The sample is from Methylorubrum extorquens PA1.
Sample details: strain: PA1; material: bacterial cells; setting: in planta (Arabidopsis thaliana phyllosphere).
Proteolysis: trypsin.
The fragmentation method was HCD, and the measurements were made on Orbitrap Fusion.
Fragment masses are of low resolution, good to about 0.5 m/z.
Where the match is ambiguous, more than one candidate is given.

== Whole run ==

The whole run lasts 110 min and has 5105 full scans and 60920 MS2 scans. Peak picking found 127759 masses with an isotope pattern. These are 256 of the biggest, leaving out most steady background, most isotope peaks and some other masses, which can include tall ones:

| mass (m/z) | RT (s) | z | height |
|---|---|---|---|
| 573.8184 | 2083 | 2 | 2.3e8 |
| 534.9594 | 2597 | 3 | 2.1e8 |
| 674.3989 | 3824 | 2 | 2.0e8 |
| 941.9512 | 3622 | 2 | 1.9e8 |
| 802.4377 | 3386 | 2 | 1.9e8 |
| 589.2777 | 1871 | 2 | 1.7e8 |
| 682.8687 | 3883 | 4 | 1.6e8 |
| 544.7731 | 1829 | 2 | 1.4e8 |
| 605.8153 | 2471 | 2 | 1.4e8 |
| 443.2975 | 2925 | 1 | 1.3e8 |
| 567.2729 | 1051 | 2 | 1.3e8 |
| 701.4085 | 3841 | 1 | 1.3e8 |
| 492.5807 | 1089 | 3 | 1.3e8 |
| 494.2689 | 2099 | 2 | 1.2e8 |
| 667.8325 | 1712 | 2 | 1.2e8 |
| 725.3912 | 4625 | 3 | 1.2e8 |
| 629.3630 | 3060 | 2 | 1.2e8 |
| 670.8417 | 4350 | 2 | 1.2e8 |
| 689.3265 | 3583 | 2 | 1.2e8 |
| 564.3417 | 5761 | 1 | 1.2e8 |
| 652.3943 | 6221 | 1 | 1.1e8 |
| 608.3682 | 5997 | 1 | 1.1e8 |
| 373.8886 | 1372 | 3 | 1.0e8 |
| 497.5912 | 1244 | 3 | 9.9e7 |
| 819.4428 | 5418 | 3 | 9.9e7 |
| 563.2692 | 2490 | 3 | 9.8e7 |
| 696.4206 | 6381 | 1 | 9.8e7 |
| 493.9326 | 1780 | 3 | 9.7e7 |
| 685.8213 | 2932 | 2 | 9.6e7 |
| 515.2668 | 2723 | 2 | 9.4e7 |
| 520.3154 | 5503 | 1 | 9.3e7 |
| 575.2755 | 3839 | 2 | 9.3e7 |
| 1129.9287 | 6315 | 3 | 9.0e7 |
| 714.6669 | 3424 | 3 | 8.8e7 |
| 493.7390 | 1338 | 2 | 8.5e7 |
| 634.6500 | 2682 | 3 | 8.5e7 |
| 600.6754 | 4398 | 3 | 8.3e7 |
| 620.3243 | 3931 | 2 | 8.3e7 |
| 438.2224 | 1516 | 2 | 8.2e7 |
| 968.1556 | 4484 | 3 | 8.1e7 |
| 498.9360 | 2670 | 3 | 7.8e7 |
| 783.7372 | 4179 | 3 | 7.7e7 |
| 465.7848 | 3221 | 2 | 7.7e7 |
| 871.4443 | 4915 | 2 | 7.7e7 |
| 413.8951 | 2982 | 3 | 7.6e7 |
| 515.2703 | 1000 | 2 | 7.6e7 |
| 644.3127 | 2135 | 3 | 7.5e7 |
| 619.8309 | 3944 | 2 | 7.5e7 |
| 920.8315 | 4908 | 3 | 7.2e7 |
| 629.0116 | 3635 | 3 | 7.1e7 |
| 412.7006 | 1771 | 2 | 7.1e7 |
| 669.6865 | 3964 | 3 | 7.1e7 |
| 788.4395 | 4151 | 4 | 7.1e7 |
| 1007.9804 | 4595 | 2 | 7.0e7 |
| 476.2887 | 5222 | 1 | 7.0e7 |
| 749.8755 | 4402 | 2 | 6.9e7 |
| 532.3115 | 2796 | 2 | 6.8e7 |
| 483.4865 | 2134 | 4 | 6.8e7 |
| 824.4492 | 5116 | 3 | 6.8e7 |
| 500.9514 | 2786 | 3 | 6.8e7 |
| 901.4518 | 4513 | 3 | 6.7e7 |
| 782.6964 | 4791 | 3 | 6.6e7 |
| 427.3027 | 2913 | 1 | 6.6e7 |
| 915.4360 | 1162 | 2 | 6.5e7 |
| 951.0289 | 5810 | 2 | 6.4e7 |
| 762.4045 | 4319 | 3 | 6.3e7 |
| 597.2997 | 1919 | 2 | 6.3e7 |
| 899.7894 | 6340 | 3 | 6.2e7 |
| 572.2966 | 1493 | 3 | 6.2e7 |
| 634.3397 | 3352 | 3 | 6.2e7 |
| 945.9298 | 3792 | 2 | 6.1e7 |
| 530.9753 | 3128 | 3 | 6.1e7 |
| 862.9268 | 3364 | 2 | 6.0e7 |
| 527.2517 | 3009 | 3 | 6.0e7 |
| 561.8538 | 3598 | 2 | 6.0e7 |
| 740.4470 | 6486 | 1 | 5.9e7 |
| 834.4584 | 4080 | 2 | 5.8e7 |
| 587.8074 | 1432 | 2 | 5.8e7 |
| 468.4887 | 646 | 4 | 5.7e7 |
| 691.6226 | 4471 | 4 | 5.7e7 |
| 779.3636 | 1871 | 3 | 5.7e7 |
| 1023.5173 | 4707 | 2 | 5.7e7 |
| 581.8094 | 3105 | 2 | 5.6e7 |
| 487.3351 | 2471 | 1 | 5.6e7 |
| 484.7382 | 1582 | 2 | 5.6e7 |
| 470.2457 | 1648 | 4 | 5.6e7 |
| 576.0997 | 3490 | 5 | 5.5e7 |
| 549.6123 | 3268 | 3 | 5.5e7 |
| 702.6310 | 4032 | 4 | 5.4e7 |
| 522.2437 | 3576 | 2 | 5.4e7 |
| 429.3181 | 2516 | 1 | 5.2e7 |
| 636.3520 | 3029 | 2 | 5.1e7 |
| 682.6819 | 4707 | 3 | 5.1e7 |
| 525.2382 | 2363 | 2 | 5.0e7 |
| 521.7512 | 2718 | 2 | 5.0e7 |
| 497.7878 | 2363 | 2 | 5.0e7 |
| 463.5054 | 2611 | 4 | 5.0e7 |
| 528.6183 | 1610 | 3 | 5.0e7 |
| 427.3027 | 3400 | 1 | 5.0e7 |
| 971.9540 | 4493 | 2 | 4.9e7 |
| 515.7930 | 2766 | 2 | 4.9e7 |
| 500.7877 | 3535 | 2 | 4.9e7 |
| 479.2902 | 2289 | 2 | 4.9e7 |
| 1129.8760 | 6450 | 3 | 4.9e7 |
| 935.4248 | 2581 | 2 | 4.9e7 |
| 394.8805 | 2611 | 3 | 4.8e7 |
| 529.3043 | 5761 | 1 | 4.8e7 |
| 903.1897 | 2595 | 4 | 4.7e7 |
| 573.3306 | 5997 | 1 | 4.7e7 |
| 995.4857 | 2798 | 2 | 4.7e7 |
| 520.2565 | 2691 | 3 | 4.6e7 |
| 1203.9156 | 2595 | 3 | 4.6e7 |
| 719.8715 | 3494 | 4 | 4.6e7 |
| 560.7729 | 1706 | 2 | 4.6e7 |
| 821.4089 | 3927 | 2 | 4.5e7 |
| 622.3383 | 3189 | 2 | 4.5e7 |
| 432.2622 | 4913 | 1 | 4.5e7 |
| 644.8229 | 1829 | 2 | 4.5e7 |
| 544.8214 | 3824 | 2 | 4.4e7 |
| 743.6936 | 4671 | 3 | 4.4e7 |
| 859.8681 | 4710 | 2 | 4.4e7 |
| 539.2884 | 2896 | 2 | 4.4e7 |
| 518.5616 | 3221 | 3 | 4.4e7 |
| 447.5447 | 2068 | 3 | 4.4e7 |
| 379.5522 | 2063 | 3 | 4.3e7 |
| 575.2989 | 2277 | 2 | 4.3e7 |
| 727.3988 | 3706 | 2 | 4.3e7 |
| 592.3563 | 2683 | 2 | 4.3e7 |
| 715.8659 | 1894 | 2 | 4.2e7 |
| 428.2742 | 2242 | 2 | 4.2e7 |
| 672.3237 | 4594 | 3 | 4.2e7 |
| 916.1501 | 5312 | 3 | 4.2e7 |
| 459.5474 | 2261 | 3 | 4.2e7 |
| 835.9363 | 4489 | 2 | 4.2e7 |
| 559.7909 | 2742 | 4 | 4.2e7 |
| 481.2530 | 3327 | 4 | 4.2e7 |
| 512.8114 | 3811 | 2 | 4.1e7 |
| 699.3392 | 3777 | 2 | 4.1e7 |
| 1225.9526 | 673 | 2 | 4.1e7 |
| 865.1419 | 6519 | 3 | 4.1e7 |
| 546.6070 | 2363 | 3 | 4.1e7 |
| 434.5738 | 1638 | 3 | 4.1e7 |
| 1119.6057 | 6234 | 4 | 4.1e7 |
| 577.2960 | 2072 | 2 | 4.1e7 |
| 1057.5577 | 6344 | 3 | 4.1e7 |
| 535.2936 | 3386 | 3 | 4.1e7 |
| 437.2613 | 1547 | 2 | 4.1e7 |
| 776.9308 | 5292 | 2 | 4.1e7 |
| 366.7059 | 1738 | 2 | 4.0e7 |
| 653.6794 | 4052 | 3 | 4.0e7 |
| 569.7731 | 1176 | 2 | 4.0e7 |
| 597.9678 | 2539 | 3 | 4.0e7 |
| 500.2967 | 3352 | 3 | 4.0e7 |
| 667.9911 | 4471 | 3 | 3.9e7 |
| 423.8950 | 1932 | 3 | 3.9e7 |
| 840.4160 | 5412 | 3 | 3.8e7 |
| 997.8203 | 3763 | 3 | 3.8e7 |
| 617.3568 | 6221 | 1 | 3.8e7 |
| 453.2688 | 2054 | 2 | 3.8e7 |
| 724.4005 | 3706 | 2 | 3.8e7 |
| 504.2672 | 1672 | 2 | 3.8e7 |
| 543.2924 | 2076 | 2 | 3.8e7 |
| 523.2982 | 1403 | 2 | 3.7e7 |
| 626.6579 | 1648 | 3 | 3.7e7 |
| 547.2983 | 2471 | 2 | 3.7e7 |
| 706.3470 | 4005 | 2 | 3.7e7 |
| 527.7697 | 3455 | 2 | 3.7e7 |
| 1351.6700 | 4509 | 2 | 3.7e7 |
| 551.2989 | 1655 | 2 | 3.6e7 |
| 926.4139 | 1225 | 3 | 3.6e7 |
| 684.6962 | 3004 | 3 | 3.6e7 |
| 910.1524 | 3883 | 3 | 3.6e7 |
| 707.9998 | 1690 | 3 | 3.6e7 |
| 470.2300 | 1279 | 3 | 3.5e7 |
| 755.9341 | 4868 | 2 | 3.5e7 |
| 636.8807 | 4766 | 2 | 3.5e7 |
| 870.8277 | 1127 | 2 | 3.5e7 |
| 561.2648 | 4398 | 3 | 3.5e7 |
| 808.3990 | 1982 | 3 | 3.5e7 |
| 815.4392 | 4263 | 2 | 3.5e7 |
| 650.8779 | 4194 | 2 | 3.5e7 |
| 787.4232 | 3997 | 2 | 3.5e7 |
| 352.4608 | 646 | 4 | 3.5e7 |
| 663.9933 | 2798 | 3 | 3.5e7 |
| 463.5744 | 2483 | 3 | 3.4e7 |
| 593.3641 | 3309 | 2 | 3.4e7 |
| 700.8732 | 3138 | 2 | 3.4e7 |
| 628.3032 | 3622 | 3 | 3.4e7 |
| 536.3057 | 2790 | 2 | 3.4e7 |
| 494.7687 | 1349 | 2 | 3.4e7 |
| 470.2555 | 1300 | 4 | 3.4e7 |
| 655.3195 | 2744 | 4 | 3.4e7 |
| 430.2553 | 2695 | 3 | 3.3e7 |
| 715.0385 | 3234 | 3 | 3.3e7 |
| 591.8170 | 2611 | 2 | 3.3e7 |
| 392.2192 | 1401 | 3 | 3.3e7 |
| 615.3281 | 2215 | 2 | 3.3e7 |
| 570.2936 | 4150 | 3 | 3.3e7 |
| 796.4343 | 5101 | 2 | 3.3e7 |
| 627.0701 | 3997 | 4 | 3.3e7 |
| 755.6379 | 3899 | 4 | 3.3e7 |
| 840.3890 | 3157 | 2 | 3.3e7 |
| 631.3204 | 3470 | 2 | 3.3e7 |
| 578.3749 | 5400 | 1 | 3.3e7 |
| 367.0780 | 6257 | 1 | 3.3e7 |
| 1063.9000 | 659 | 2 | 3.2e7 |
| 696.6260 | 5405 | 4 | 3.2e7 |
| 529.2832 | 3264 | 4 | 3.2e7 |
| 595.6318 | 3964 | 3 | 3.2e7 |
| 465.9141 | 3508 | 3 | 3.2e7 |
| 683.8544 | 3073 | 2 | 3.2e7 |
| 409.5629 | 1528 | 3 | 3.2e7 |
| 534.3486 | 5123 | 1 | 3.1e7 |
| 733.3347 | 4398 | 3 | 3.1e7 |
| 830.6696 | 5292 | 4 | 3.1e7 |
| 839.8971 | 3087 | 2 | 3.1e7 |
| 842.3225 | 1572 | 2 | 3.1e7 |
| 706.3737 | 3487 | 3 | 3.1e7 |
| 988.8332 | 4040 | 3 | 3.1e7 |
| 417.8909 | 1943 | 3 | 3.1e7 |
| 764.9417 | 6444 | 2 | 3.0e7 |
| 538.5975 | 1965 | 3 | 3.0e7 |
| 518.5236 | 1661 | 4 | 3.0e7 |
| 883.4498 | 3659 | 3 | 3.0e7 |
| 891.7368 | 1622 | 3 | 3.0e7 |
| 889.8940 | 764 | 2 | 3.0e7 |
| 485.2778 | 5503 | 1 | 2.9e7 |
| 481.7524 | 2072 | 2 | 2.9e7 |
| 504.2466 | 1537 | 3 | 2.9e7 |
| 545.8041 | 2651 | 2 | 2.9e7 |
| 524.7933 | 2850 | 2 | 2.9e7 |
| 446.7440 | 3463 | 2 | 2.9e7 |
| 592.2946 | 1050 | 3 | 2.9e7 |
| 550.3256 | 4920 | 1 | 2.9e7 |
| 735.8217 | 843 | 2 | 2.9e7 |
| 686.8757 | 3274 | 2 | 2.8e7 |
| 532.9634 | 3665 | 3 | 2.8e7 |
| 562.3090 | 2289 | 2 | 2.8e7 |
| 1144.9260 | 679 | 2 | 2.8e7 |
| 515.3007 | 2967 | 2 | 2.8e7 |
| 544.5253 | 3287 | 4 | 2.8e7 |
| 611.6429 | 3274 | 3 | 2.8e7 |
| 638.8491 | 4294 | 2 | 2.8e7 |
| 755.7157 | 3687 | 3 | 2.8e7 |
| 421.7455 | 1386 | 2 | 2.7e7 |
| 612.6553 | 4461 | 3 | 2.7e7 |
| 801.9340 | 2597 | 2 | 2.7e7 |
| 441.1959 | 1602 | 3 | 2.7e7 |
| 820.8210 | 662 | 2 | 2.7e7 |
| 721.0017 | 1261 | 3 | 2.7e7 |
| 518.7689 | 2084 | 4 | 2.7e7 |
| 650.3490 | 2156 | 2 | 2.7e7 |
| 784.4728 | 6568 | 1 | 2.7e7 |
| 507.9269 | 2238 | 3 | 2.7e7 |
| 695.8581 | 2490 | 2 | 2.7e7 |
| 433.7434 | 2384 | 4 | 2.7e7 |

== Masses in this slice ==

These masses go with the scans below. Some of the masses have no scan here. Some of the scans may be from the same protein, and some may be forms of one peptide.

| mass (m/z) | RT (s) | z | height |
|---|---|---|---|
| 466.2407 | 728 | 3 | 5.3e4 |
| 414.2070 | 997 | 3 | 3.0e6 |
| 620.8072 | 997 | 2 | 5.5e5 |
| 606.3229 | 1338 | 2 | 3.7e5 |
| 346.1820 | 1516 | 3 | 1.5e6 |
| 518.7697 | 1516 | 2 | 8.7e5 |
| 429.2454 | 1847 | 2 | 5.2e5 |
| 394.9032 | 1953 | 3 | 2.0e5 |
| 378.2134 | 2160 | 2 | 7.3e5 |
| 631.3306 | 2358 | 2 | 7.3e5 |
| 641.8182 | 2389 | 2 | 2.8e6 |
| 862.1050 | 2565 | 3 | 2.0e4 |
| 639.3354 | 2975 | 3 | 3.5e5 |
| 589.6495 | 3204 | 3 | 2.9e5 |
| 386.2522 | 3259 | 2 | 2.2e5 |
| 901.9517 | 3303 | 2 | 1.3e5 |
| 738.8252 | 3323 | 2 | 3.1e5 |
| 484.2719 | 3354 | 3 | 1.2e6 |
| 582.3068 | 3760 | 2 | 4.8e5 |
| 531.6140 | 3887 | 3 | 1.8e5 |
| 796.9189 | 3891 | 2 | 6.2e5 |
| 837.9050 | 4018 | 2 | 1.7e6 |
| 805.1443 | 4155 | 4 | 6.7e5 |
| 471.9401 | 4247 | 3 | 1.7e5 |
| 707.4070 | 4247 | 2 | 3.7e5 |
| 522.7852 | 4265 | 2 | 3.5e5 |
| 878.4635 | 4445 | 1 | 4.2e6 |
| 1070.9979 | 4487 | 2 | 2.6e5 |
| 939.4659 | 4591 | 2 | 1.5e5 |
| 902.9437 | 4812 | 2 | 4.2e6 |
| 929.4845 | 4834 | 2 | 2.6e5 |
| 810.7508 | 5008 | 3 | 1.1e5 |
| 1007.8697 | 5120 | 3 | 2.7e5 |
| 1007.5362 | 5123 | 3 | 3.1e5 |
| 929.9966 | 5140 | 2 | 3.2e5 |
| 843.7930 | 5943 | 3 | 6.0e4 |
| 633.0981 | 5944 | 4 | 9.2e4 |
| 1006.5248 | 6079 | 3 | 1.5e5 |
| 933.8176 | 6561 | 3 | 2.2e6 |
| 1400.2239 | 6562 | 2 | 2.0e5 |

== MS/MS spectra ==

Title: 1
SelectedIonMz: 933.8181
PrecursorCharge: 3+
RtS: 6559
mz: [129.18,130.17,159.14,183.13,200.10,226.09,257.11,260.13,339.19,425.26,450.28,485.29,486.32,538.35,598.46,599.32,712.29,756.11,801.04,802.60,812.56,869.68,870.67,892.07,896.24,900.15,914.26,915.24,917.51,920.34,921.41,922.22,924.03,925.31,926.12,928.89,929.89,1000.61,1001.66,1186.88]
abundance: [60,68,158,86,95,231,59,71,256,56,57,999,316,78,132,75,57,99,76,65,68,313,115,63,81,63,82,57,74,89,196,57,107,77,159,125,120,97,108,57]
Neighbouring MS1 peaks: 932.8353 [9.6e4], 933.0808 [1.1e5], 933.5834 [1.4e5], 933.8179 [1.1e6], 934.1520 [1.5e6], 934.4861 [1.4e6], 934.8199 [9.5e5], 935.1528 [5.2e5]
Annotation: 129.18 y1-H2O, 130.17 y1-NH3, 159.14 imm. W, 183.13 b2-NH3, 200.10 b2, 260.13 y2, 425.26 b4, 485.29 y4, 486.32 y4 13C, 538.35 b5, 598.46 y5, 812.56 y7, 869.68 y8, 870.67 y8 13C, 914.26 y16-H2O++, 1000.61 y9, 1186.88 y10
Top candidate: AQPQLSQAMLTGMQQWMGTLLPQLK (prob. 0.90)
From: DUF2059 domain-containing protein (KEC54_11435, A0A2N9ATA8, Methylorubrum extorquens)

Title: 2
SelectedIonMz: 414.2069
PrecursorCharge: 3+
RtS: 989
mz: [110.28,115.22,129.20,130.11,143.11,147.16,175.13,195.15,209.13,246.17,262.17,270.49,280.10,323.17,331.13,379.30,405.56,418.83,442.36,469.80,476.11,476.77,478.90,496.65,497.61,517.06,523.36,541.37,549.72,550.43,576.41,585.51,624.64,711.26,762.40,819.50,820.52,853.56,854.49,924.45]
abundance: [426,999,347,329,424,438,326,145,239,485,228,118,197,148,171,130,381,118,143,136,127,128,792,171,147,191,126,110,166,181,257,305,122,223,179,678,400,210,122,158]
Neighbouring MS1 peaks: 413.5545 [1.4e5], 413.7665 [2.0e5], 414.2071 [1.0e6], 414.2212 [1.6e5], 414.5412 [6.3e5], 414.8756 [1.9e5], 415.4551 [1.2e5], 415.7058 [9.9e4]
Annotation: 110.28 imm. H, 115.22 a2, 129.20 y1-H2O, 143.11 b2, 147.16 y1, 246.17 y2, 469.80 y8-H2O++, 478.90 y8++, 549.72 y10++, 576.41 y5, 585.51 y11++, 762.40 y6, 819.50 y7, 820.52 y7 13C
Top candidate: AAAAHGWSNEVK (prob. 0.99)
From: DUF2059 domain-containing protein (KEC54_11435, A0A2N9ATA8, Methylorubrum extorquens)

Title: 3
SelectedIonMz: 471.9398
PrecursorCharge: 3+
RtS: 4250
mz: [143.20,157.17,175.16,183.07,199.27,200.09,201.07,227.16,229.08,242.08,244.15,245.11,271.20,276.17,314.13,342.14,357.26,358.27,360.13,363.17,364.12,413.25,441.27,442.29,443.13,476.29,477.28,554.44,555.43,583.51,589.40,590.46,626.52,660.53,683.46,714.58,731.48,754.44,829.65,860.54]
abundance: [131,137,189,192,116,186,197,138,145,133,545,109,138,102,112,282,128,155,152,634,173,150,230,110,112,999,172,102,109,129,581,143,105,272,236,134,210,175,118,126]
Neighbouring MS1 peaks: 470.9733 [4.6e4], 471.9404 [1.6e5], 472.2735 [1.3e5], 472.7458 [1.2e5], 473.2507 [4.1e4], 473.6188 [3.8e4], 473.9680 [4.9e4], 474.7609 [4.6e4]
Annotation: 157.17 y1-H2O, 175.16 y1, 183.07 b2-NH3, 200.09 b2, 271.20 b3, 276.17 y2, 342.14 b4 or b7++, 363.17 y3, 364.12 y3 13C, 413.25 b9++ or a5, 441.27 b5, 476.29 y4, 477.28 y4 13C, 554.44 b6, 589.40 y5, 590.46 y5 13C, 660.53 y6, 683.46 b7, 731.48 y7, 754.44 b8, 860.54 y8
Top candidate: AQAAVIEAAILSTR (prob. 0.99)
From: Tetrahydromethanopterin synthesis protein (Q8GEL1, Methylorubrum extorquens)

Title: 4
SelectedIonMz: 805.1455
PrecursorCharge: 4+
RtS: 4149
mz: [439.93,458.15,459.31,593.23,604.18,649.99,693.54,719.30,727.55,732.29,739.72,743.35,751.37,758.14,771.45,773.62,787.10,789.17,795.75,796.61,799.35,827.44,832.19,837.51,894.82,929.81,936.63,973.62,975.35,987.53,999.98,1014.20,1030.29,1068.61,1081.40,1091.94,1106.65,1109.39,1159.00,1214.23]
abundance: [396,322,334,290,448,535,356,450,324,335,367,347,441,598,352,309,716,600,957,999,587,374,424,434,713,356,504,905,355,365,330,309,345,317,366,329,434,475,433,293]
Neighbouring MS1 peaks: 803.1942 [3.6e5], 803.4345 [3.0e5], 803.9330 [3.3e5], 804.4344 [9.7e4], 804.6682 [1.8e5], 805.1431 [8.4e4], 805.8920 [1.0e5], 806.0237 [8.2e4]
Annotation: -
Top candidate: unknown

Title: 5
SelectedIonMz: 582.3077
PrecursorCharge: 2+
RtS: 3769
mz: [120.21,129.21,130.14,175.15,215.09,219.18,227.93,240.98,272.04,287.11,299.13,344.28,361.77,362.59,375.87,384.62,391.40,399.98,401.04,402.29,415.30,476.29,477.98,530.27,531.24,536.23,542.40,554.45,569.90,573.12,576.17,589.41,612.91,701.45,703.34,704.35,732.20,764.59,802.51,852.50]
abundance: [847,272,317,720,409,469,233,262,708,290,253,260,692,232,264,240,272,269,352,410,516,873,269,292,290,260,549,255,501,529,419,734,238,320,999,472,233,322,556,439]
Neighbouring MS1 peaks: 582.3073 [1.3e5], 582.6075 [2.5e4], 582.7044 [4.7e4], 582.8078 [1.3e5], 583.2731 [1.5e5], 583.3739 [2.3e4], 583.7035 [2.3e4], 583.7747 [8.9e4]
Annotation: 120.21 imm. F, 175.15 y1, 215.09 b2, 344.28 b3-H2O, 476.29 y4, 573.12 prec-H2O++, 589.41 y5, 703.34 y6, 704.35 y6 13C, 802.51 y7
Top candidate: VDFVNISVDR (prob. 0.99)
From: Efflux RND transporter periplasmic adaptor subunit (KEC54_06500, A0AAX3WI46, Methylorubrum extorquens)

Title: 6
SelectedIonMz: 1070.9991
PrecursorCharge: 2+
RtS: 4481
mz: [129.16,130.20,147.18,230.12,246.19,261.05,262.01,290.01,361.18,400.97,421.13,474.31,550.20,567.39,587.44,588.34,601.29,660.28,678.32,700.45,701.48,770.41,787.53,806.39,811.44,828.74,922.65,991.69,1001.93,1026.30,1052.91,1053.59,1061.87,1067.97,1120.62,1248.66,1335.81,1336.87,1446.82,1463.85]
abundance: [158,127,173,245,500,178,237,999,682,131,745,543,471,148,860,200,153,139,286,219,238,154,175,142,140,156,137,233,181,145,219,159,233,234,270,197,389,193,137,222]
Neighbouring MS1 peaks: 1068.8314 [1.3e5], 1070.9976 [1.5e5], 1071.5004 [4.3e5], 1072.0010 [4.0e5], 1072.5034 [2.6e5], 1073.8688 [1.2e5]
Annotation: 129.16 y1-H2O, 147.18 y1, 246.19 y2, 262.01 a2, 290.01 b2, 361.18 y3, 421.13 b3, 474.31 y4, 550.20 b4, 587.44 y5, 588.34 y5 13C, 660.28 b5-H2O, 678.32 b5, 700.45 y6, 787.53 y13-H2O++, 806.39 b6, 811.44 y7-NH3, 991.69 y8, 1061.87 prec-H2O++, 1120.62 y9, 1248.66 y10, 1335.81 y11, 1336.87 y11 13C, 1446.82 y12-NH3, 1463.85 y12
Top candidate: C[Carbamidomethyl]EMEQQSQEYQILLDVK (prob. 0.99)
From: Keratin, type I cytoskeletal 16 (KRT16, P08779, Homo sapiens) (or a close relative), a common contaminant

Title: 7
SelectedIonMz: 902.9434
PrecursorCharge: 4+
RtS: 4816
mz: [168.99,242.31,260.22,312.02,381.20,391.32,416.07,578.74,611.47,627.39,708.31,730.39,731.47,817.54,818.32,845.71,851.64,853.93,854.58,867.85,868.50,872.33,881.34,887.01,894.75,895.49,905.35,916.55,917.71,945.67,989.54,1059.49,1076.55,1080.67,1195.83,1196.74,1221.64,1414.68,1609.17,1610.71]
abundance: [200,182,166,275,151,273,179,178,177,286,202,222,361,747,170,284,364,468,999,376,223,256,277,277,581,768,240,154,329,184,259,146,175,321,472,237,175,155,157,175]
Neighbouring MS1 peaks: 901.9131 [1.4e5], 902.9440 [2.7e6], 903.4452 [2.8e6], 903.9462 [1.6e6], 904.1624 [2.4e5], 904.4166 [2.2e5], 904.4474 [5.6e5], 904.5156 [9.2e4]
Annotation: -
Top candidate: not identified

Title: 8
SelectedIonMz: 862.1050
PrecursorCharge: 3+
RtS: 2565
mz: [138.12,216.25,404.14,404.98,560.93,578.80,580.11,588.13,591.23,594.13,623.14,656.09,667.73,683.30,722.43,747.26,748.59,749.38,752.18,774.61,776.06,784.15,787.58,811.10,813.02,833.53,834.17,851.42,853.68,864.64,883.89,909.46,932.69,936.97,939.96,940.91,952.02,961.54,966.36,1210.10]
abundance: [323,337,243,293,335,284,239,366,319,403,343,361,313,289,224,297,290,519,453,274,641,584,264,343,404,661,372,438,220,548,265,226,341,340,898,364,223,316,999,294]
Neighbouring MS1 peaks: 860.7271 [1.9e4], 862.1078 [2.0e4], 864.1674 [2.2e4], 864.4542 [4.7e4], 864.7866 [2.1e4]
Annotation: -
Top candidate: no reliable match

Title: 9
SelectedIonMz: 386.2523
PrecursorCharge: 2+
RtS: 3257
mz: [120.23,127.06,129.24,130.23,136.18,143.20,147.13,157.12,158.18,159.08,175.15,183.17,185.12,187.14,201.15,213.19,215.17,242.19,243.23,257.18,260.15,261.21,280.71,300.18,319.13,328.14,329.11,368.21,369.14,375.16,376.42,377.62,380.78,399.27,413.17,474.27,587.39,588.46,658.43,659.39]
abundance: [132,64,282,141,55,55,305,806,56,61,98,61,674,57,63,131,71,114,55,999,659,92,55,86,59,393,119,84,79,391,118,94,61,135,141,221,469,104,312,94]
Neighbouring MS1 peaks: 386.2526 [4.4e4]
Annotation: 147.13 y1, 157.12 a2, 185.12 b2, 242.19 y2-H2O, 260.15 y2, 375.16 y3, 474.27 y4, 587.39 y5, 588.46 y5 13C, 658.43 y6, 659.39 y6 13C
Top candidate: LALVDLK (prob. 0.98)
From: DUF2252 family protein (KEC54_00100, A0AAX3WH72, Methylorubrum extorquens)

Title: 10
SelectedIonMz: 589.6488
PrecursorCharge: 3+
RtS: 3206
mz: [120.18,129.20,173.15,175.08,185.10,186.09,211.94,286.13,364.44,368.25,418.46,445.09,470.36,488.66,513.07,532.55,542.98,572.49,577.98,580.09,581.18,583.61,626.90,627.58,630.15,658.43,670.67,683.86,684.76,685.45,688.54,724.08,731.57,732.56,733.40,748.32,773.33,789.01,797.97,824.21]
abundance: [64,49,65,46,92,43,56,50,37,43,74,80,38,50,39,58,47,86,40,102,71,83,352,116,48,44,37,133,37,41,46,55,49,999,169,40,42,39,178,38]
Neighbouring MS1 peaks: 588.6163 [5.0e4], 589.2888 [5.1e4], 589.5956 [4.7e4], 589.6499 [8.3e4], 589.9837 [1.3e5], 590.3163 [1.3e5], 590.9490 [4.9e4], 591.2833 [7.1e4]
Annotation: 173.15 b2, 175.08 y1, 286.13 b3-H2O, 542.98 y10++, 572.49 y5, 583.61 prec-H2O+++, 626.90 y12++ or b13++, 683.86 y13++, 732.56 y14++, 797.97 y15++
Top candidate: ATMPNPAGALRDGQLVR (prob. 0.98)
From: Efflux RND transporter periplasmic adaptor subunit (KEC54_06500, A0AAX3WI46, Methylorubrum extorquens)

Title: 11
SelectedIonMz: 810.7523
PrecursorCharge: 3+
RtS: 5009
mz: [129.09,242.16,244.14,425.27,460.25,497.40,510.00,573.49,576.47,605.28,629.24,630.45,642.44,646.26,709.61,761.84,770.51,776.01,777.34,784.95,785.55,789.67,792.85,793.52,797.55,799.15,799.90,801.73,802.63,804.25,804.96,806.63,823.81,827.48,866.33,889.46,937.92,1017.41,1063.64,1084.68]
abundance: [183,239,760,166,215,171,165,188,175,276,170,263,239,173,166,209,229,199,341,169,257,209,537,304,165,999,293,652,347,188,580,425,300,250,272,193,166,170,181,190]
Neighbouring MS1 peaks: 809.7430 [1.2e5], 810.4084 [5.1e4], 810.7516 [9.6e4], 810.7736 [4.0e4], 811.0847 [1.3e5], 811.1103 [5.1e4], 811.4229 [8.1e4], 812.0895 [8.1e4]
Annotation: 129.09 y1-H2O, 242.16 b3, 244.14 y2, 460.25 y4, 497.40 b6, 630.45 y6, 793.52 y15-H2O++, 804.96 prec-H2O+++, 827.48 b9, 889.46 y8, 1017.41 y9
Top candidate: AAVLAAMKAPMAGVMQQMGLTDPK (prob. 0.90)
From: DUF2059 domain-containing protein (KEC54_11435, A0A2N9ATA8, Methylorubrum extorquens)

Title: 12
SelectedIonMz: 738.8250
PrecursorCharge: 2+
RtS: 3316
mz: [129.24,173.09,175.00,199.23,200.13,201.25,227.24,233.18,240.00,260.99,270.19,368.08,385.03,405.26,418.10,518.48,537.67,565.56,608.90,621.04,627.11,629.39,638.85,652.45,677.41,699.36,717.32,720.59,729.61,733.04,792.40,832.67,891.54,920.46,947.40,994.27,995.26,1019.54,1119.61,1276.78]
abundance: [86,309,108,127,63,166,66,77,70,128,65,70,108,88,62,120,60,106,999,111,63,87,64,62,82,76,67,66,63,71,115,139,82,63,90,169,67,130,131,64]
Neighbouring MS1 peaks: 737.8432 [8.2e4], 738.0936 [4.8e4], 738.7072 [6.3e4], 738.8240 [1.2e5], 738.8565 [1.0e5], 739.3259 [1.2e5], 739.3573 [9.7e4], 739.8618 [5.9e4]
Annotation: 175.00 y1, 233.18 a2, 260.99 b2, 405.26 y3, 518.48 y4, 608.90 y10++, 627.11 b6-H2O, 629.39 y5-NH3, 832.67 y6, 947.40 y7, 1119.61 y9
Top candidate: MEPGDDWQLTER (prob. 0.99)
From: PAS domain-containing protein (KEC54_18075, A0AAX3WCX0, Methylorubrum extorquens)

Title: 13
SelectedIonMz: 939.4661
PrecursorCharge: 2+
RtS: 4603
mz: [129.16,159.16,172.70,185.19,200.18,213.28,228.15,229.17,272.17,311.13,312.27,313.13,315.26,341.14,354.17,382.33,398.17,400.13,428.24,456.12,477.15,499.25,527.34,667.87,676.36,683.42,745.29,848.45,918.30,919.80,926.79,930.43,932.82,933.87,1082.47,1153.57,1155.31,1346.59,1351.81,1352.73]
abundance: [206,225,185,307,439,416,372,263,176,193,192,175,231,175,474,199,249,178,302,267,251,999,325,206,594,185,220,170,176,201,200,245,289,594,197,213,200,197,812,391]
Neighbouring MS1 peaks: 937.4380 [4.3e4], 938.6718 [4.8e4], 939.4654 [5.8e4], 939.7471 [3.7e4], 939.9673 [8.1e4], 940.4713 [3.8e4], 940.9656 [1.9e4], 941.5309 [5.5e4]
Annotation: 159.16 imm. W, 185.19 a2, 213.28 b2, 228.15 y2-H2O, 341.14 b4, 477.15 y8++, 527.34 b5, 676.36 y12++, 930.43 prec-H2O++, 1082.47 y9, 1153.57 y10, 1351.81 y12, 1352.73 y12 13C
Top candidate: LVAGWPTAEAEAC[Carbamidomethyl]YLAR (prob. 0.90)
From: HD family hydrolase (KEC54_24095, A0AAX3WDH9, Methylorubrum extorquens)

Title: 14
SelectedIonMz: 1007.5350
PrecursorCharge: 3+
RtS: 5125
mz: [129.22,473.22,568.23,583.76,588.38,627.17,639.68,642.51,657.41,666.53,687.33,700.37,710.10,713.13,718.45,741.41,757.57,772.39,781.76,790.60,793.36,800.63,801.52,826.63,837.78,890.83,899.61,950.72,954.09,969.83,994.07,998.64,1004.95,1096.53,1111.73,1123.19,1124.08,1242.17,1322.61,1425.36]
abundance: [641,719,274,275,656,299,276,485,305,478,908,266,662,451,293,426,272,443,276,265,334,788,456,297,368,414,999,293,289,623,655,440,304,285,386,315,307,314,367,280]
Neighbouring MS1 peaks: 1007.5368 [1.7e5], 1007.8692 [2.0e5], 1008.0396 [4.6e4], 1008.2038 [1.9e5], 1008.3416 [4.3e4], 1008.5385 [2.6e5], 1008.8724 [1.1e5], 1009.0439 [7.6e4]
Annotation: 473.22 y4, 588.38 y5, 687.33 y6, 790.60 b17++, 800.63 y7, 801.52 y7 13C, 890.83 b19++, 899.61 y8, 998.64 y9, 1322.61 b14
Top candidate: VKPEPGGTGTDAVIAEGLSGGEVVIVDGLQR (prob. 0.90)
From: Efflux RND transporter periplasmic adaptor subunit (KEC54_06500, A0AAX3WI46, Methylorubrum extorquens)

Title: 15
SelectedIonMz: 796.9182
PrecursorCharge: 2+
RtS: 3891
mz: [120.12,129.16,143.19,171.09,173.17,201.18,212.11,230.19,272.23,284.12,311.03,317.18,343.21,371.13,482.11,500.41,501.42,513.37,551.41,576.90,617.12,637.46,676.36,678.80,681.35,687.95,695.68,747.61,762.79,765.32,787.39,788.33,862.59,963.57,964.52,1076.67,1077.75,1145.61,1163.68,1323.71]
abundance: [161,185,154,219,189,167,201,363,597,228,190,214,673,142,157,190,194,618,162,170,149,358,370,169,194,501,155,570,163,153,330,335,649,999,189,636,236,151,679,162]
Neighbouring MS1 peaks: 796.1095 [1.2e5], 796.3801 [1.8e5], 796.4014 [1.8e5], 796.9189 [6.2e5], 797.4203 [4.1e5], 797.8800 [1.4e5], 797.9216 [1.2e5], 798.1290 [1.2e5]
Annotation: 173.17 a2, 201.18 b2, 272.23 y2, 284.12 b3-H2O, 343.21 y3, 500.41 b5-NH3, 513.37 y5, 676.36 y6, 687.95 y13-H2O++, 747.61 y7, 788.33 prec-H2O++, 862.59 y8, 963.57 y9, 964.52 y9 13C, 1076.67 y10, 1077.75 y10 13C, 1145.61 y11-H2O, 1163.68 y11
Top candidate: LSTQSLTDAYGLAPR (prob. 0.99)
From: dTDP-4-dehydrorhamnose reductase (Mchl_2671, B7KNS2, Methylorubrum extorquens)

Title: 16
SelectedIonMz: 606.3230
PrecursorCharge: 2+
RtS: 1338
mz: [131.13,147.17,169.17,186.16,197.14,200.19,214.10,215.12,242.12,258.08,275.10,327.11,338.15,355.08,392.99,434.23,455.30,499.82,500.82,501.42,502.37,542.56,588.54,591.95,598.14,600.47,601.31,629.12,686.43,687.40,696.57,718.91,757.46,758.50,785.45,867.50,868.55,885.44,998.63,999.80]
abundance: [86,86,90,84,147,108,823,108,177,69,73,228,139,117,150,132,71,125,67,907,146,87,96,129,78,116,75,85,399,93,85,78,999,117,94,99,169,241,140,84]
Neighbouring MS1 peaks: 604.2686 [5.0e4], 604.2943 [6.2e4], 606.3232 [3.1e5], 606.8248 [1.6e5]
Annotation: 147.17 y1, 186.16 a2, 197.14 b2-NH3, 214.10 b2, 258.08 y2-NH3, 275.10 y2, 327.11 b3, 455.30 b4, 499.82 y9++, 501.42 y4, 502.37 y4 13C, 686.43 y6, 687.40 y6 13C, 757.46 y7, 758.50 y7 13C, 867.50 y8-H2O, 868.55 y8-NH3, 885.44 y8, 998.63 y9, 999.80 y9 13C
Top candidate: VNLQAGQPEQK (prob. 0.99)
From: Efflux RND transporter periplasmic adaptor subunit (KEC54_06500, A0AAX3WI46, Methylorubrum extorquens)

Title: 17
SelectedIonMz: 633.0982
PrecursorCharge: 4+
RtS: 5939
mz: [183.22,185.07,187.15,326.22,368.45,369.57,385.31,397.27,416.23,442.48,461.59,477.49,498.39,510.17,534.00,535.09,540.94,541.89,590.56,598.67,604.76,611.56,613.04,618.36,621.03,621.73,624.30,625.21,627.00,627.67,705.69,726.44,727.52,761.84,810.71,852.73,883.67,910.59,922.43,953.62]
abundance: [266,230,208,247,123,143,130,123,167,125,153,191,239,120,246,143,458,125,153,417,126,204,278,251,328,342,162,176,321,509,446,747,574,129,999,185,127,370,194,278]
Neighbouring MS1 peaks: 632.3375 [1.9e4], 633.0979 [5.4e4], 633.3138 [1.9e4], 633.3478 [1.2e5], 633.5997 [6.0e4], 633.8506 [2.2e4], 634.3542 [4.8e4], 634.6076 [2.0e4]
Annotation: 369.57 y7++, 385.31 b3, 416.23 y4, 477.49 y9++, 498.39 b4, 534.00 y10++, 540.94 y15+++, 598.67 y11++, 611.56 b5, 618.36 b11++, 624.30 y6, 705.69 y13++, 726.44 b6, 810.71 y15++, 910.59 b8, 953.62 y9
Top candidate: RLDLLDPSPLDVEITDIAHGLAR (prob. 0.99)
From: HD family hydrolase (KEC54_24095, A0AAX3WDH9, Methylorubrum extorquens)

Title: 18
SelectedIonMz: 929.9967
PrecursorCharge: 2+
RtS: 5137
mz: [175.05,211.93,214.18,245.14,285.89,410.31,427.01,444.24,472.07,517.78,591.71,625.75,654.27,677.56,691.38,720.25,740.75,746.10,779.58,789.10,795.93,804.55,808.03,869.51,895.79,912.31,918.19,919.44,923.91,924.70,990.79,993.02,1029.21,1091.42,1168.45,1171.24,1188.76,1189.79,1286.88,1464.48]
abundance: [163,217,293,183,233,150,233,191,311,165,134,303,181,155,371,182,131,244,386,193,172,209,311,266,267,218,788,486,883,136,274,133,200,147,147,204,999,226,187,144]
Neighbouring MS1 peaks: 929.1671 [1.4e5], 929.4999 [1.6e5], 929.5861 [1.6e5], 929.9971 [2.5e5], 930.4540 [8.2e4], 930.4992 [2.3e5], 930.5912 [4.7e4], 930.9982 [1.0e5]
Annotation: 175.05 y1, 245.14 b2, 444.24 y4, 591.71 y5, 654.27 b7-NH3, 779.58 y15++, 808.03 y16++, 869.51 b9, 919.44 y8, 990.79 y9, 1188.76 y11, 1189.79 y11 13C
Top candidate: MLGPTGNPTATNLFGVLR (prob. 0.99)
From: Transcriptional regulator (KEC54_23775, A0AAX3WDC0, Methylorubrum extorquens)

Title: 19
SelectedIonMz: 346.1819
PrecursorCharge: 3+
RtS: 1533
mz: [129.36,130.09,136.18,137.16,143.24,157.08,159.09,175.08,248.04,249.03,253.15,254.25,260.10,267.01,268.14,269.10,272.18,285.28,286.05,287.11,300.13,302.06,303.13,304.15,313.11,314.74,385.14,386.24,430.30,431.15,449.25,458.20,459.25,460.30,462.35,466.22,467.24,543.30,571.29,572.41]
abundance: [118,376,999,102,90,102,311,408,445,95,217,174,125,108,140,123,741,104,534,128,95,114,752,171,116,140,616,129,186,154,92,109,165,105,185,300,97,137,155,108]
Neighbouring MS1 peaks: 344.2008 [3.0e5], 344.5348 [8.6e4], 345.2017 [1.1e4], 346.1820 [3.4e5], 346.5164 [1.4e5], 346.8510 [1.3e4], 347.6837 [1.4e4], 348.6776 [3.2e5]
Annotation: 136.18 imm. Y, 157.08 y1-H2O, 159.09 imm. W, 175.08 y1, 253.15 b2-NH3, 286.05 b4++, 303.13 y2, 385.14 b3, 386.24 b3 13C, 462.35 y6++, 466.22 y3, 467.24 y3 13C, 571.29 b4
Top candidate: IRDWYQR (prob. 0.90)
From: Keratin, type I cytoskeletal 16 (KRT16, P08779, Homo sapiens) (or a close relative), a common contaminant

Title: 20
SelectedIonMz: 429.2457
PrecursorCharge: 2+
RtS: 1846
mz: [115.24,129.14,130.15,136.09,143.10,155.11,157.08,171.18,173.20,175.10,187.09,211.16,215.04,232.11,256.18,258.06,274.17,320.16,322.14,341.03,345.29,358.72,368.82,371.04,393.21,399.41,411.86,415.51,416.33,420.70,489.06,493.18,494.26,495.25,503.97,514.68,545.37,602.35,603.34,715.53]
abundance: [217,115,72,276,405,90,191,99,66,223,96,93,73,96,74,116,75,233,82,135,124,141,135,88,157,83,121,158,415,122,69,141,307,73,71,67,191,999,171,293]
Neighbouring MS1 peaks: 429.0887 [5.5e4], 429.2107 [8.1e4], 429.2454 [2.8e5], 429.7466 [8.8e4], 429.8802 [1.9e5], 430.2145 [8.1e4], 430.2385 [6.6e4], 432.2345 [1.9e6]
Annotation: 115.24 a2, 143.10 b2, 157.08 y1-H2O, 175.10 y1, 215.04 y2-NH3, 232.11 y2, 256.18 b3, 345.29 y3, 416.33 y4, 545.37 y5, 602.35 y6, 603.34 y6 13C, 715.53 y7
Top candidate: AALGEAIGR (prob. 0.99)
From: PAS domain-containing protein (KEC54_18075, A0AAX3WCX0, Methylorubrum extorquens)

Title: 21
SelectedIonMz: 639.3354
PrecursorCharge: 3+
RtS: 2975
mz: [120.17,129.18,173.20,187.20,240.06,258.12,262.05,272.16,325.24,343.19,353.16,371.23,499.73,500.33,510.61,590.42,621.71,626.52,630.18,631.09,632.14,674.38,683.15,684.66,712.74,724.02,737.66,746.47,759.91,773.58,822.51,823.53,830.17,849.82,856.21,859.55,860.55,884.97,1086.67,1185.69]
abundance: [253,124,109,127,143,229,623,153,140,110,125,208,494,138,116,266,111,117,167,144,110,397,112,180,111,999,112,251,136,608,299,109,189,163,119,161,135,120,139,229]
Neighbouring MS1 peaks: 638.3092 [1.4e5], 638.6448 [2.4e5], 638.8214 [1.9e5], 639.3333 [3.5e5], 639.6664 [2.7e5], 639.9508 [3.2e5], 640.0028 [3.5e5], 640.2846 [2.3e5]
Annotation: 129.18 a2, 240.06 b3-H2O, 258.12 b3, 262.05 y2, 343.19 a4, 353.16 b4-H2O, 371.23 b4, 499.73 y9++, 630.18 y5, 674.38 y12++, 724.02 y13++, 773.58 y14++, 830.17 y15++ or y7, 1086.67 b11
Top candidate: VGTLVVAYDAPEARPDSR (prob. 0.90)
From: Sulfur carrier protein FdhD (fdhD, A0A2N9ANY1, Methylorubrum extorquens)

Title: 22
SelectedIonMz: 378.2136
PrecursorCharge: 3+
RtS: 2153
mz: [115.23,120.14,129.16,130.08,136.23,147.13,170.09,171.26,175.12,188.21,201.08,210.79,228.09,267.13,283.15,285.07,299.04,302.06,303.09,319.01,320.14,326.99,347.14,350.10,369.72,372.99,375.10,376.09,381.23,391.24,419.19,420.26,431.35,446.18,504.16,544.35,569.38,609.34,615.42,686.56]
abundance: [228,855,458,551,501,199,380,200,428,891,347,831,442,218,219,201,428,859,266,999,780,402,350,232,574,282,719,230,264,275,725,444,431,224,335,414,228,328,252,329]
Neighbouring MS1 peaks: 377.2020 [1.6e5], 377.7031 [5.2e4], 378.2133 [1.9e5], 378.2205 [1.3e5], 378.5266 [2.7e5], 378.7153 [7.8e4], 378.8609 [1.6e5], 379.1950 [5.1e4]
Annotation: -
Top candidate: no confident match

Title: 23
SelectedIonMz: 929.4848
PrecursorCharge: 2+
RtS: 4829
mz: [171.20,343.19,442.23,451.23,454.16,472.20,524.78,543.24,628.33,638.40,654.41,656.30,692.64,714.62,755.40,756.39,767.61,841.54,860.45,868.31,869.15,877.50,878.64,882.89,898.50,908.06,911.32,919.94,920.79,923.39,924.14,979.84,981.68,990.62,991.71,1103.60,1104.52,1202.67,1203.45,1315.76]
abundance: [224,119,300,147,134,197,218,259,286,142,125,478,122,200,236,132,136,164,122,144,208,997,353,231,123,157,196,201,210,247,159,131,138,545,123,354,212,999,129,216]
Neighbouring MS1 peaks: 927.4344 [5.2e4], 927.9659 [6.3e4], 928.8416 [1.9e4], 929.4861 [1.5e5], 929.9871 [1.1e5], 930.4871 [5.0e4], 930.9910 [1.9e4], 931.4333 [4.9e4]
Annotation: 171.20 a2, 343.19 b4, 451.23 y3, 454.16 b5-H2O, 472.20 b5, 543.24 b6, 628.33 a7, 638.40 b7-H2O, 656.30 b7, 755.40 b8, 756.39 b8 13C, 860.45 y7-NH3, 877.50 y7, 878.64 y7 13C, 920.79 prec-H2O++, 981.68 b10, 990.62 y8, 991.71 y8 13C, 1103.60 y9, 1104.52 y9 13C, 1202.67 y10, 1315.76 y11
Top candidate: TPSGEAIVILPEAEFER (prob. 0.99)
From: Transcriptional regulator (BK022_17330, A0A1S1P502, Methylorubrum extorquens)

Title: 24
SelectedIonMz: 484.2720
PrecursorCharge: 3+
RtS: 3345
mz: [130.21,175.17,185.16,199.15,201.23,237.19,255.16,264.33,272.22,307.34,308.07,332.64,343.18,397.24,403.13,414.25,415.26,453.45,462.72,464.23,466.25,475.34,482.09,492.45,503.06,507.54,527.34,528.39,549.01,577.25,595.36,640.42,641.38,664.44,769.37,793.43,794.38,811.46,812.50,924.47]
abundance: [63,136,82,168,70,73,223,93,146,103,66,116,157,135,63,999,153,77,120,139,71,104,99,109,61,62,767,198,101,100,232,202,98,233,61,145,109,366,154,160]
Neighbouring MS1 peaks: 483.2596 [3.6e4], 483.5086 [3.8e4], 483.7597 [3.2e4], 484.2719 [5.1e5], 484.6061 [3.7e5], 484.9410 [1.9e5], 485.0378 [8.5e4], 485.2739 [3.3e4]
Annotation: 175.17 y1, 237.19 b2, 255.16 y2-NH3, 264.33 y5++, 272.22 y2, 308.07 b3, 332.64 b7-H2O++, 343.18 y3, 397.24 y4-NH3 or b8-H2O++, 414.25 y4, 415.26 y4 13C, 462.72 b9++, 464.23 b5-H2O, 527.34 y5, 528.39 y5 13C, 577.25 b6-H2O, 595.36 b6, 640.42 y6, 641.38 y6 13C, 769.37 y7, 793.43 b8-H2O, 811.46 b8, 812.50 b8 13C, 924.47 b9
Top candidate: HVASSLSEILAAPR (prob. 0.99)
From: Uncharacterized protein (KEC54_04420, A0A1P8QKE1, Methylorubrum extorquens)

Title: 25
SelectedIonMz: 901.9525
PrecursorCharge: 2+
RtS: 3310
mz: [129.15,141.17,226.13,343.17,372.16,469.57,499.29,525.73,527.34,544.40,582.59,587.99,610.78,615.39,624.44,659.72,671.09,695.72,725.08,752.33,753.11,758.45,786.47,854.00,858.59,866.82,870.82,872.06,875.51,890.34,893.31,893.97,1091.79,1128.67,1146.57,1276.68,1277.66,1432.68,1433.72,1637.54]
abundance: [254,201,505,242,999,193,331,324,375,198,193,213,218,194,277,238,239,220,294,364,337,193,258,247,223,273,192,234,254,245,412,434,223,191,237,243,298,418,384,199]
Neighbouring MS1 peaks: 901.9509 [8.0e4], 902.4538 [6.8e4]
Annotation: 129.15 y1-H2O, 141.17 a2, 343.17 a4, 372.16 y3, 499.29 a6, 527.34 b6, 752.33 y14++, 758.45 y7, 786.47 b8, 866.82 y16++, 893.31 prec-H2O++, 1128.67 y10-NH3, 1276.68 y11, 1432.68 y13, 1433.72 y13 13C
Top candidate: APMAGVMQQMGLTDPKK (prob. 0.99)
From: DUF2059 domain-containing protein (KEC54_11435, A0A2N9ATA8, Methylorubrum extorquens)

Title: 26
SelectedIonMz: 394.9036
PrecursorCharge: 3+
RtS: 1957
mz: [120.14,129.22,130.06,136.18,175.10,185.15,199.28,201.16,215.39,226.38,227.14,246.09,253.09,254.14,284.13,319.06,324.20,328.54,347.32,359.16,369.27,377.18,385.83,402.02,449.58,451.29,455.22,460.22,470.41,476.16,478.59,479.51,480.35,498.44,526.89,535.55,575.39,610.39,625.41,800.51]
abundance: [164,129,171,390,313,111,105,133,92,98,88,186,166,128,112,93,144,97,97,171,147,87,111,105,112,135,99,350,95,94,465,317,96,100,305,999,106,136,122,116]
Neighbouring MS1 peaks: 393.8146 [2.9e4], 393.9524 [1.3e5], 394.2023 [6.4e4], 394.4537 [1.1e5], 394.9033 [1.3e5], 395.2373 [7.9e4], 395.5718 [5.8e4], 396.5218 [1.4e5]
Annotation: 175.10 y1, 246.09 y2, 359.16 y3, 460.22 y4, 478.59 y8++, 535.55 y9++, 575.39 y5, 800.51 y7
Top candidate: LLRPQDTLAR (prob. 0.99)
From: Diguanylate cyclase (GGDEF domain)/phosphodiesterase (EAL domain) with PAS/PAC and GAF sensor domains (TK0001_3898, A0A2N9ATH2, Methylorubrum extorquens)

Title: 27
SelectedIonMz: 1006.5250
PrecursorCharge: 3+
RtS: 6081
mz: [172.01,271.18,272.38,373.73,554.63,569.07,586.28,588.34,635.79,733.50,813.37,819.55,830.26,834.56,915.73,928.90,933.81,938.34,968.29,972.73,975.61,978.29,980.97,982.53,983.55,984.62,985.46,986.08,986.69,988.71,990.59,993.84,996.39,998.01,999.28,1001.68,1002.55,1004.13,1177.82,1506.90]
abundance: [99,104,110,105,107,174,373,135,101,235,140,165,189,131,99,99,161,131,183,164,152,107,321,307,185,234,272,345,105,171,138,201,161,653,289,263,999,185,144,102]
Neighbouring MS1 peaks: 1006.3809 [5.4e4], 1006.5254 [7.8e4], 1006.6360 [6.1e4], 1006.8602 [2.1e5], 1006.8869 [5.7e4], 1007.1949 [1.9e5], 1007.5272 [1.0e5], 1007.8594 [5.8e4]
Annotation: 172.01 b2, 271.18 b3, 586.28 y5, 733.50 y6, 834.56 y7, 933.81 y8, 975.61 y17++
Top candidate: GNVVGPDSGALTTIVSQDPIYVTFPVSQR (prob. 0.90)
From: Efflux RND transporter periplasmic adaptor subunit (KEC54_06500, A0AAX3WI46, Methylorubrum extorquens)

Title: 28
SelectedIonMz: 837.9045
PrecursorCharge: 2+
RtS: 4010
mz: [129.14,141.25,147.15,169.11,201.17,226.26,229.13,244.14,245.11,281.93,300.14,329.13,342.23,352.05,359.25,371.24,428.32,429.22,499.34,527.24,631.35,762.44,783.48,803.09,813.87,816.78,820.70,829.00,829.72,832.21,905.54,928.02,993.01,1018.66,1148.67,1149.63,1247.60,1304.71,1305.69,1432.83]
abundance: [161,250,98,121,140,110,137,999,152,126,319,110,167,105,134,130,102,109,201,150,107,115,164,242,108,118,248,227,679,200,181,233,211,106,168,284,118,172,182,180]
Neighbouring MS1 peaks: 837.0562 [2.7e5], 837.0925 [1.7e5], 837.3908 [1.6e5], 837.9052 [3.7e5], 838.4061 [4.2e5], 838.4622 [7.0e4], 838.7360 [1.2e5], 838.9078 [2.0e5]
Compared with scan 25, this peptide measures about 128.10 Da lighter. Shared peaks include that scan's b6. Shifted by that mass: that scan's y3 to 244.14 (y2 here), y11 to 1148.67 (y10 here), y13 to 1304.71 (y12 here).
Annotation: 129.14 y1-H2O, 141.25 a2, 147.15 y1, 169.11 b2, 226.26 y2-H2O, 244.14 y2, 300.14 b3, 342.23 y3-NH3, 359.25 y3, 371.24 b4, 428.32 b5, 499.34 a6, 527.24 b6, 829.00 prec-H2O++, 1148.67 y10, 1247.60 y11, 1304.71 y12
Top candidate: APMAGVMQQMGLTDPK (prob. 0.99)
From: DUF2059 domain-containing protein (KEC54_11435, A0A2N9ATA8, Methylorubrum extorquens)

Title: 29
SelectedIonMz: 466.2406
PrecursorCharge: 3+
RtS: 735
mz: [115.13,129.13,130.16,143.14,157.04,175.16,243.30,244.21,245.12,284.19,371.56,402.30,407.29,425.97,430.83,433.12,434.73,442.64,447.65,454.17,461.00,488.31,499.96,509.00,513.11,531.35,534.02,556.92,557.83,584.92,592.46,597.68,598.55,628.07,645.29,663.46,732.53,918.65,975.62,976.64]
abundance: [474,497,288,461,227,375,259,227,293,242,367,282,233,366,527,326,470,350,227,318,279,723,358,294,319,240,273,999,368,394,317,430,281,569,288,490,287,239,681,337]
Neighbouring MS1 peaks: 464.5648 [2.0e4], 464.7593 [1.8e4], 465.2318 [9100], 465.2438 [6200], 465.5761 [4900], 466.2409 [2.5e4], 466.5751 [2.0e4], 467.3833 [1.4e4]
Compared with scan 2, this peptide measures about 156.10 Da heavier. Shared peaks include that scan's b2. Moved by the same mass, divided by the ion's charge: scan 2's y2 to 402.30 (y3 here), y5 to 732.53 (y6 here), y6 to 918.65 (y7 here), y7 to 975.62 (y8 here), y8++ to 556.92 (y9++ here).
Annotation: 115.13 a2, 143.14 b2, 157.04 y1-H2O, 175.16 y1, 245.12 y6+++, 402.30 y3, 442.64 y12+++, 488.31 y8++, 531.35 y4, 556.92 y9++, 592.46 y10++, 628.07 y11++, 645.29 y5, 663.46 y12++, 732.53 y6, 918.65 y7, 975.62 y8, 976.64 y8 13C
Top candidate: AAAAHGWSNEVKR (prob. 0.99)
From: DUF2059 domain-containing protein (KEC54_11435, A0A2N9ATA8, Methylorubrum extorquens)

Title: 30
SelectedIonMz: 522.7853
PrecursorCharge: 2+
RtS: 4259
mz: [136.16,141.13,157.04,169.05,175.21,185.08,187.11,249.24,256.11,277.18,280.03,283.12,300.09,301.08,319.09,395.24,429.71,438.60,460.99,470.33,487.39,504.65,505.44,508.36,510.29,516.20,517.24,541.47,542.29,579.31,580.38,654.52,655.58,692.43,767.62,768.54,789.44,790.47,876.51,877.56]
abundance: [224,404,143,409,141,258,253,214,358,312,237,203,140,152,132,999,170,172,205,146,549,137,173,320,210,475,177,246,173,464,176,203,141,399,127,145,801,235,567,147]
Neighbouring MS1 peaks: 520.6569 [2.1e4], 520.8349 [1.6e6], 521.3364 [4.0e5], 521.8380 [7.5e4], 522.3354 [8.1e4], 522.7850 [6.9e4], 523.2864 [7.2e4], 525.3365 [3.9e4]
Annotation: 141.13 a2, 157.04 y1-H2O, 169.05 b2, 175.21 y1, 256.11 b3, 395.24 y6++, 487.39 y8++, 508.36 y3, 579.31 y4, 580.38 y4 13C, 692.43 y5, 789.44 y6, 790.47 y6 13C, 876.51 y7, 877.56 y7 13C
Top candidate: APSPLAFWR (prob. 0.99)
From: Transcriptional regulator (BK022_17330, A0A1S1P502, Methylorubrum extorquens)

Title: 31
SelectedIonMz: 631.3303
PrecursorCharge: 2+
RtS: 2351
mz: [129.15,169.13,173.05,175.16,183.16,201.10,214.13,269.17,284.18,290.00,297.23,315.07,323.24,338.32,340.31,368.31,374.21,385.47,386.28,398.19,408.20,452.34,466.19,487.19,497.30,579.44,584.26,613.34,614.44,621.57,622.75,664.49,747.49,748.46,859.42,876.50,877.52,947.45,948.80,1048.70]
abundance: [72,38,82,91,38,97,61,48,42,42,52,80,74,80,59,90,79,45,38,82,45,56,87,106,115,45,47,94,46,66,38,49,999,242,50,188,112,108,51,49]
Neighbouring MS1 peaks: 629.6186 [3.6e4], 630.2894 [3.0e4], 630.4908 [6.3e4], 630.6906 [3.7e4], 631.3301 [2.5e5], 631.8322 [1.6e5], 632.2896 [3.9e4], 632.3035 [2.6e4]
Annotation: 175.16 y1, 214.13 b3, 297.23 b4-H2O, 315.07 b4, 368.31 b5-H2O, 374.21 y6++, 466.19 y3, 487.19 a6, 497.30 b6-H2O, 579.44 y4, 584.26 a7, 747.49 y6, 748.46 y6 13C, 859.42 y7-NH3, 876.50 y7, 877.52 y7 13C, 947.45 y8, 1048.70 y9
Top candidate: GGVTAEPALYQR (prob. 0.99)
From: Transcriptional regulator (BK022_17330, A0A1S1P502, Methylorubrum extorquens)

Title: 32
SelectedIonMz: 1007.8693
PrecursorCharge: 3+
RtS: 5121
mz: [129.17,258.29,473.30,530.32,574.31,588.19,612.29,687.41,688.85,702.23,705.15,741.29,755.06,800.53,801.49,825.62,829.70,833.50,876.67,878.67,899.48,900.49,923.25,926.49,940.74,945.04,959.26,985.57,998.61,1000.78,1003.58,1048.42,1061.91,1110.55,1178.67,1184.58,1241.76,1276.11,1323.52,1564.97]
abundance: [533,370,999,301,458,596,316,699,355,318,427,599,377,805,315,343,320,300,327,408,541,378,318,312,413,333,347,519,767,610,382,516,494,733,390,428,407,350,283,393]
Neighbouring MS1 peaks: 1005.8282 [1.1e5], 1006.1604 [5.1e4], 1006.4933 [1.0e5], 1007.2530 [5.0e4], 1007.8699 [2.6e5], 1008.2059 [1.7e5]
Annotation: 473.30 y4, 588.19 y5, 687.41 y6, 800.53 y7, 801.49 y7 13C, 899.48 y8, 900.49 y8 13C, 998.61 y9, 1061.91 b23++, 1110.55 b12, 1178.67 y24++, 1184.58 y11, 1241.76 y12
Top candidate: VKPEPGGTGTDAVIAEGLSGGEVVIVDGLQR at M+1 (prob. 0.90)
From: Efflux RND transporter periplasmic adaptor subunit (KEC54_06500, A0AAX3WI46, Methylorubrum extorquens)

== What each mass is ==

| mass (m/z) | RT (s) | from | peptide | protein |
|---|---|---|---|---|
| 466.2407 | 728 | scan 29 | AAAAHGWSNEVKR | DUF2059 domain-containing protein (A0A2N9ATA8) |
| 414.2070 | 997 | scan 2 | AAAAHGWSNEVK | DUF2059 domain-containing protein (A0A2N9ATA8) |
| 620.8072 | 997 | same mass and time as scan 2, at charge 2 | AAAAHGWSNEVK | DUF2059 domain-containing protein (A0A2N9ATA8) |
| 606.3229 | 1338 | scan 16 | VNLQAGQPEQK | Efflux RND transporter periplasmic adaptor subunit (A0AAX3WI46) |
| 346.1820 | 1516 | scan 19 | IRDWYQR | KRT16 of Homo sapiens (or a close relative), a contaminant |
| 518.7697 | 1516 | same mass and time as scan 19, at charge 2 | IRDWYQR | KRT16 of Homo sapiens (or a close relative), a contaminant |
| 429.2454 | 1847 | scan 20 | AALGEAIGR | PAS domain-containing protein (A0AAX3WCX0) |
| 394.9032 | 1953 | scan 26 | LLRPQDTLAR | Diguanylate cyclase (GGDEF domain)/phosphodiesterase (EAL domain) with PAS/PAC and GAF sensor domains (A0A2N9ATH2) |
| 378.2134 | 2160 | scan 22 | no label | - |
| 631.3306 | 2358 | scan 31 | GGVTAEPALYQR | Transcriptional regulator (A0A1S1P502) |
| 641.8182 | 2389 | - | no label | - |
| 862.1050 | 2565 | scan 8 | no label | - |
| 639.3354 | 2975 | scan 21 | VGTLVVAYDAPEARPDSR | fdhD |
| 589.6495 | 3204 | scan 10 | ATMPNPAGALRDGQLVR | Efflux RND transporter periplasmic adaptor subunit (A0AAX3WI46) |
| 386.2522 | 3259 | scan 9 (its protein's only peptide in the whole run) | LALVDLK | DUF2252 family protein (A0AAX3WH72) (rests on one peptide) |
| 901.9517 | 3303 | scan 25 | APMAGVMQQMGLTDPKK | DUF2059 domain-containing protein (A0A2N9ATA8) |
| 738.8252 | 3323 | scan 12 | MEPGDDWQLTER | PAS domain-containing protein (A0AAX3WCX0) |
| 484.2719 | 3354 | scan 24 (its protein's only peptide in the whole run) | HVASSLSEILAAPR | Uncharacterized protein (A0A1P8QKE1) (rests on one peptide) |
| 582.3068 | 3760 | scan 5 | VDFVNISVDR | Efflux RND transporter periplasmic adaptor subunit (A0AAX3WI46) |
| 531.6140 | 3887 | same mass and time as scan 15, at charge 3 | LSTQSLTDAYGLAPR | dTDP-4-dehydrorhamnose reductase (B7KNS2) |
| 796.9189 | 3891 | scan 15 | LSTQSLTDAYGLAPR | dTDP-4-dehydrorhamnose reductase (B7KNS2) |
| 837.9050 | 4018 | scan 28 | APMAGVMQQMGLTDPK | DUF2059 domain-containing protein (A0A2N9ATA8) |
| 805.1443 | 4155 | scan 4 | no label | - |
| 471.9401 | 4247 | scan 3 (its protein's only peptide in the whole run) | AQAAVIEAAILSTR | Tetrahydromethanopterin synthesis protein (Q8GEL1) (rests on one peptide) |
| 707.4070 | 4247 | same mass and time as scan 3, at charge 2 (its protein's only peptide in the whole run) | AQAAVIEAAILSTR | Tetrahydromethanopterin synthesis protein (Q8GEL1) (rests on one peptide) |
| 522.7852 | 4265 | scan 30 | APSPLAFWR | Transcriptional regulator (A0A1S1P502) |
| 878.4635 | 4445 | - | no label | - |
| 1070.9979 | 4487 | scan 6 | C[Carbamidomethyl]EMEQQSQEYQILLDVK | KRT16 of Homo sapiens (or a close relative), a contaminant |
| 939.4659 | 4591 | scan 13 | LVAGWPTAEAEAC[Carbamidomethyl]YLAR | HD family hydrolase (A0AAX3WDH9) |
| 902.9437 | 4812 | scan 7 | no label | - |
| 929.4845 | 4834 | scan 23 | TPSGEAIVILPEAEFER | Transcriptional regulator (A0A1S1P502) |
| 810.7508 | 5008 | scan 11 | AAVLAAMKAPMAGVMQQMGLTDPK | DUF2059 domain-containing protein (A0A2N9ATA8) |
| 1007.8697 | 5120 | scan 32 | VKPEPGGTGTDAVIAEGLSGGEVVIVDGLQR at M+1 | Efflux RND transporter periplasmic adaptor subunit (A0AAX3WI46) |
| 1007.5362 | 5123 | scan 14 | VKPEPGGTGTDAVIAEGLSGGEVVIVDGLQR | Efflux RND transporter periplasmic adaptor subunit (A0AAX3WI46) |
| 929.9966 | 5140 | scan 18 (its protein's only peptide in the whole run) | MLGPTGNPTATNLFGVLR | Transcriptional regulator (A0AAX3WDC0) (rests on one peptide) |
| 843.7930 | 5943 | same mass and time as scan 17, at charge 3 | RLDLLDPSPLDVEITDIAHGLAR | HD family hydrolase (A0AAX3WDH9) |
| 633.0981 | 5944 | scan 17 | RLDLLDPSPLDVEITDIAHGLAR | HD family hydrolase (A0AAX3WDH9) |
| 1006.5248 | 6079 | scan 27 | GNVVGPDSGALTTIVSQDPIYVTFPVSQR | Efflux RND transporter periplasmic adaptor subunit (A0AAX3WI46) |
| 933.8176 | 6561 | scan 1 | AQPQLSQAMLTGMQQWMGTLLPQLK | DUF2059 domain-containing protein (A0A2N9ATA8) |
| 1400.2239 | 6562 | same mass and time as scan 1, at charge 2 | AQPQLSQAMLTGMQQWMGTLLPQLK | DUF2059 domain-containing protein (A0A2N9ATA8) |

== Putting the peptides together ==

- Scans 1, 2, 11, 25, 28 and 29: 6 peptides of DUF2059 domain-containing protein (KEC54_11435, A0A2N9ATA8, Methylorubrum extorquens). These scans cover residues 62-86, 141-165 and 171-183 of its 184 residues.
- Scans 5, 10, 14, 16, 27 and 32: 5 peptides of Efflux RND transporter periplasmic adaptor subunit (KEC54_06500, A0AAX3WI46, Methylorubrum extorquens). These scans cover residues 185-213, 248-257, 266-293 and 323-353 of its 372 residues.
- Scans 6 and 19: 2 peptides of Keratin, type I cytoskeletal 16 (KRT16, P08779, Homo sapiens), a common contaminant. These scans cover residues 149-155 and 391-407 of its 473 residues.
- Scans 12 and 20: 2 peptides of PAS domain-containing protein (KEC54_18075, A0AAX3WCX0, Methylorubrum extorquens). These scans cover residues 1-12 and 193-201 of its 354 residues.
- Scans 13 and 17: 2 peptides of HD family hydrolase (KEC54_24095, A0AAX3WDH9, Methylorubrum extorquens). These scans cover residues 23-45 and 184-200 of its 208 residues.
- Scans 23, 30 and 31: 3 peptides of Transcriptional regulator (BK022_17330, A0A1S1P502, Methylorubrum extorquens). These scans cover residues 8-24, 64-72 and 99-110 of its 129 residues.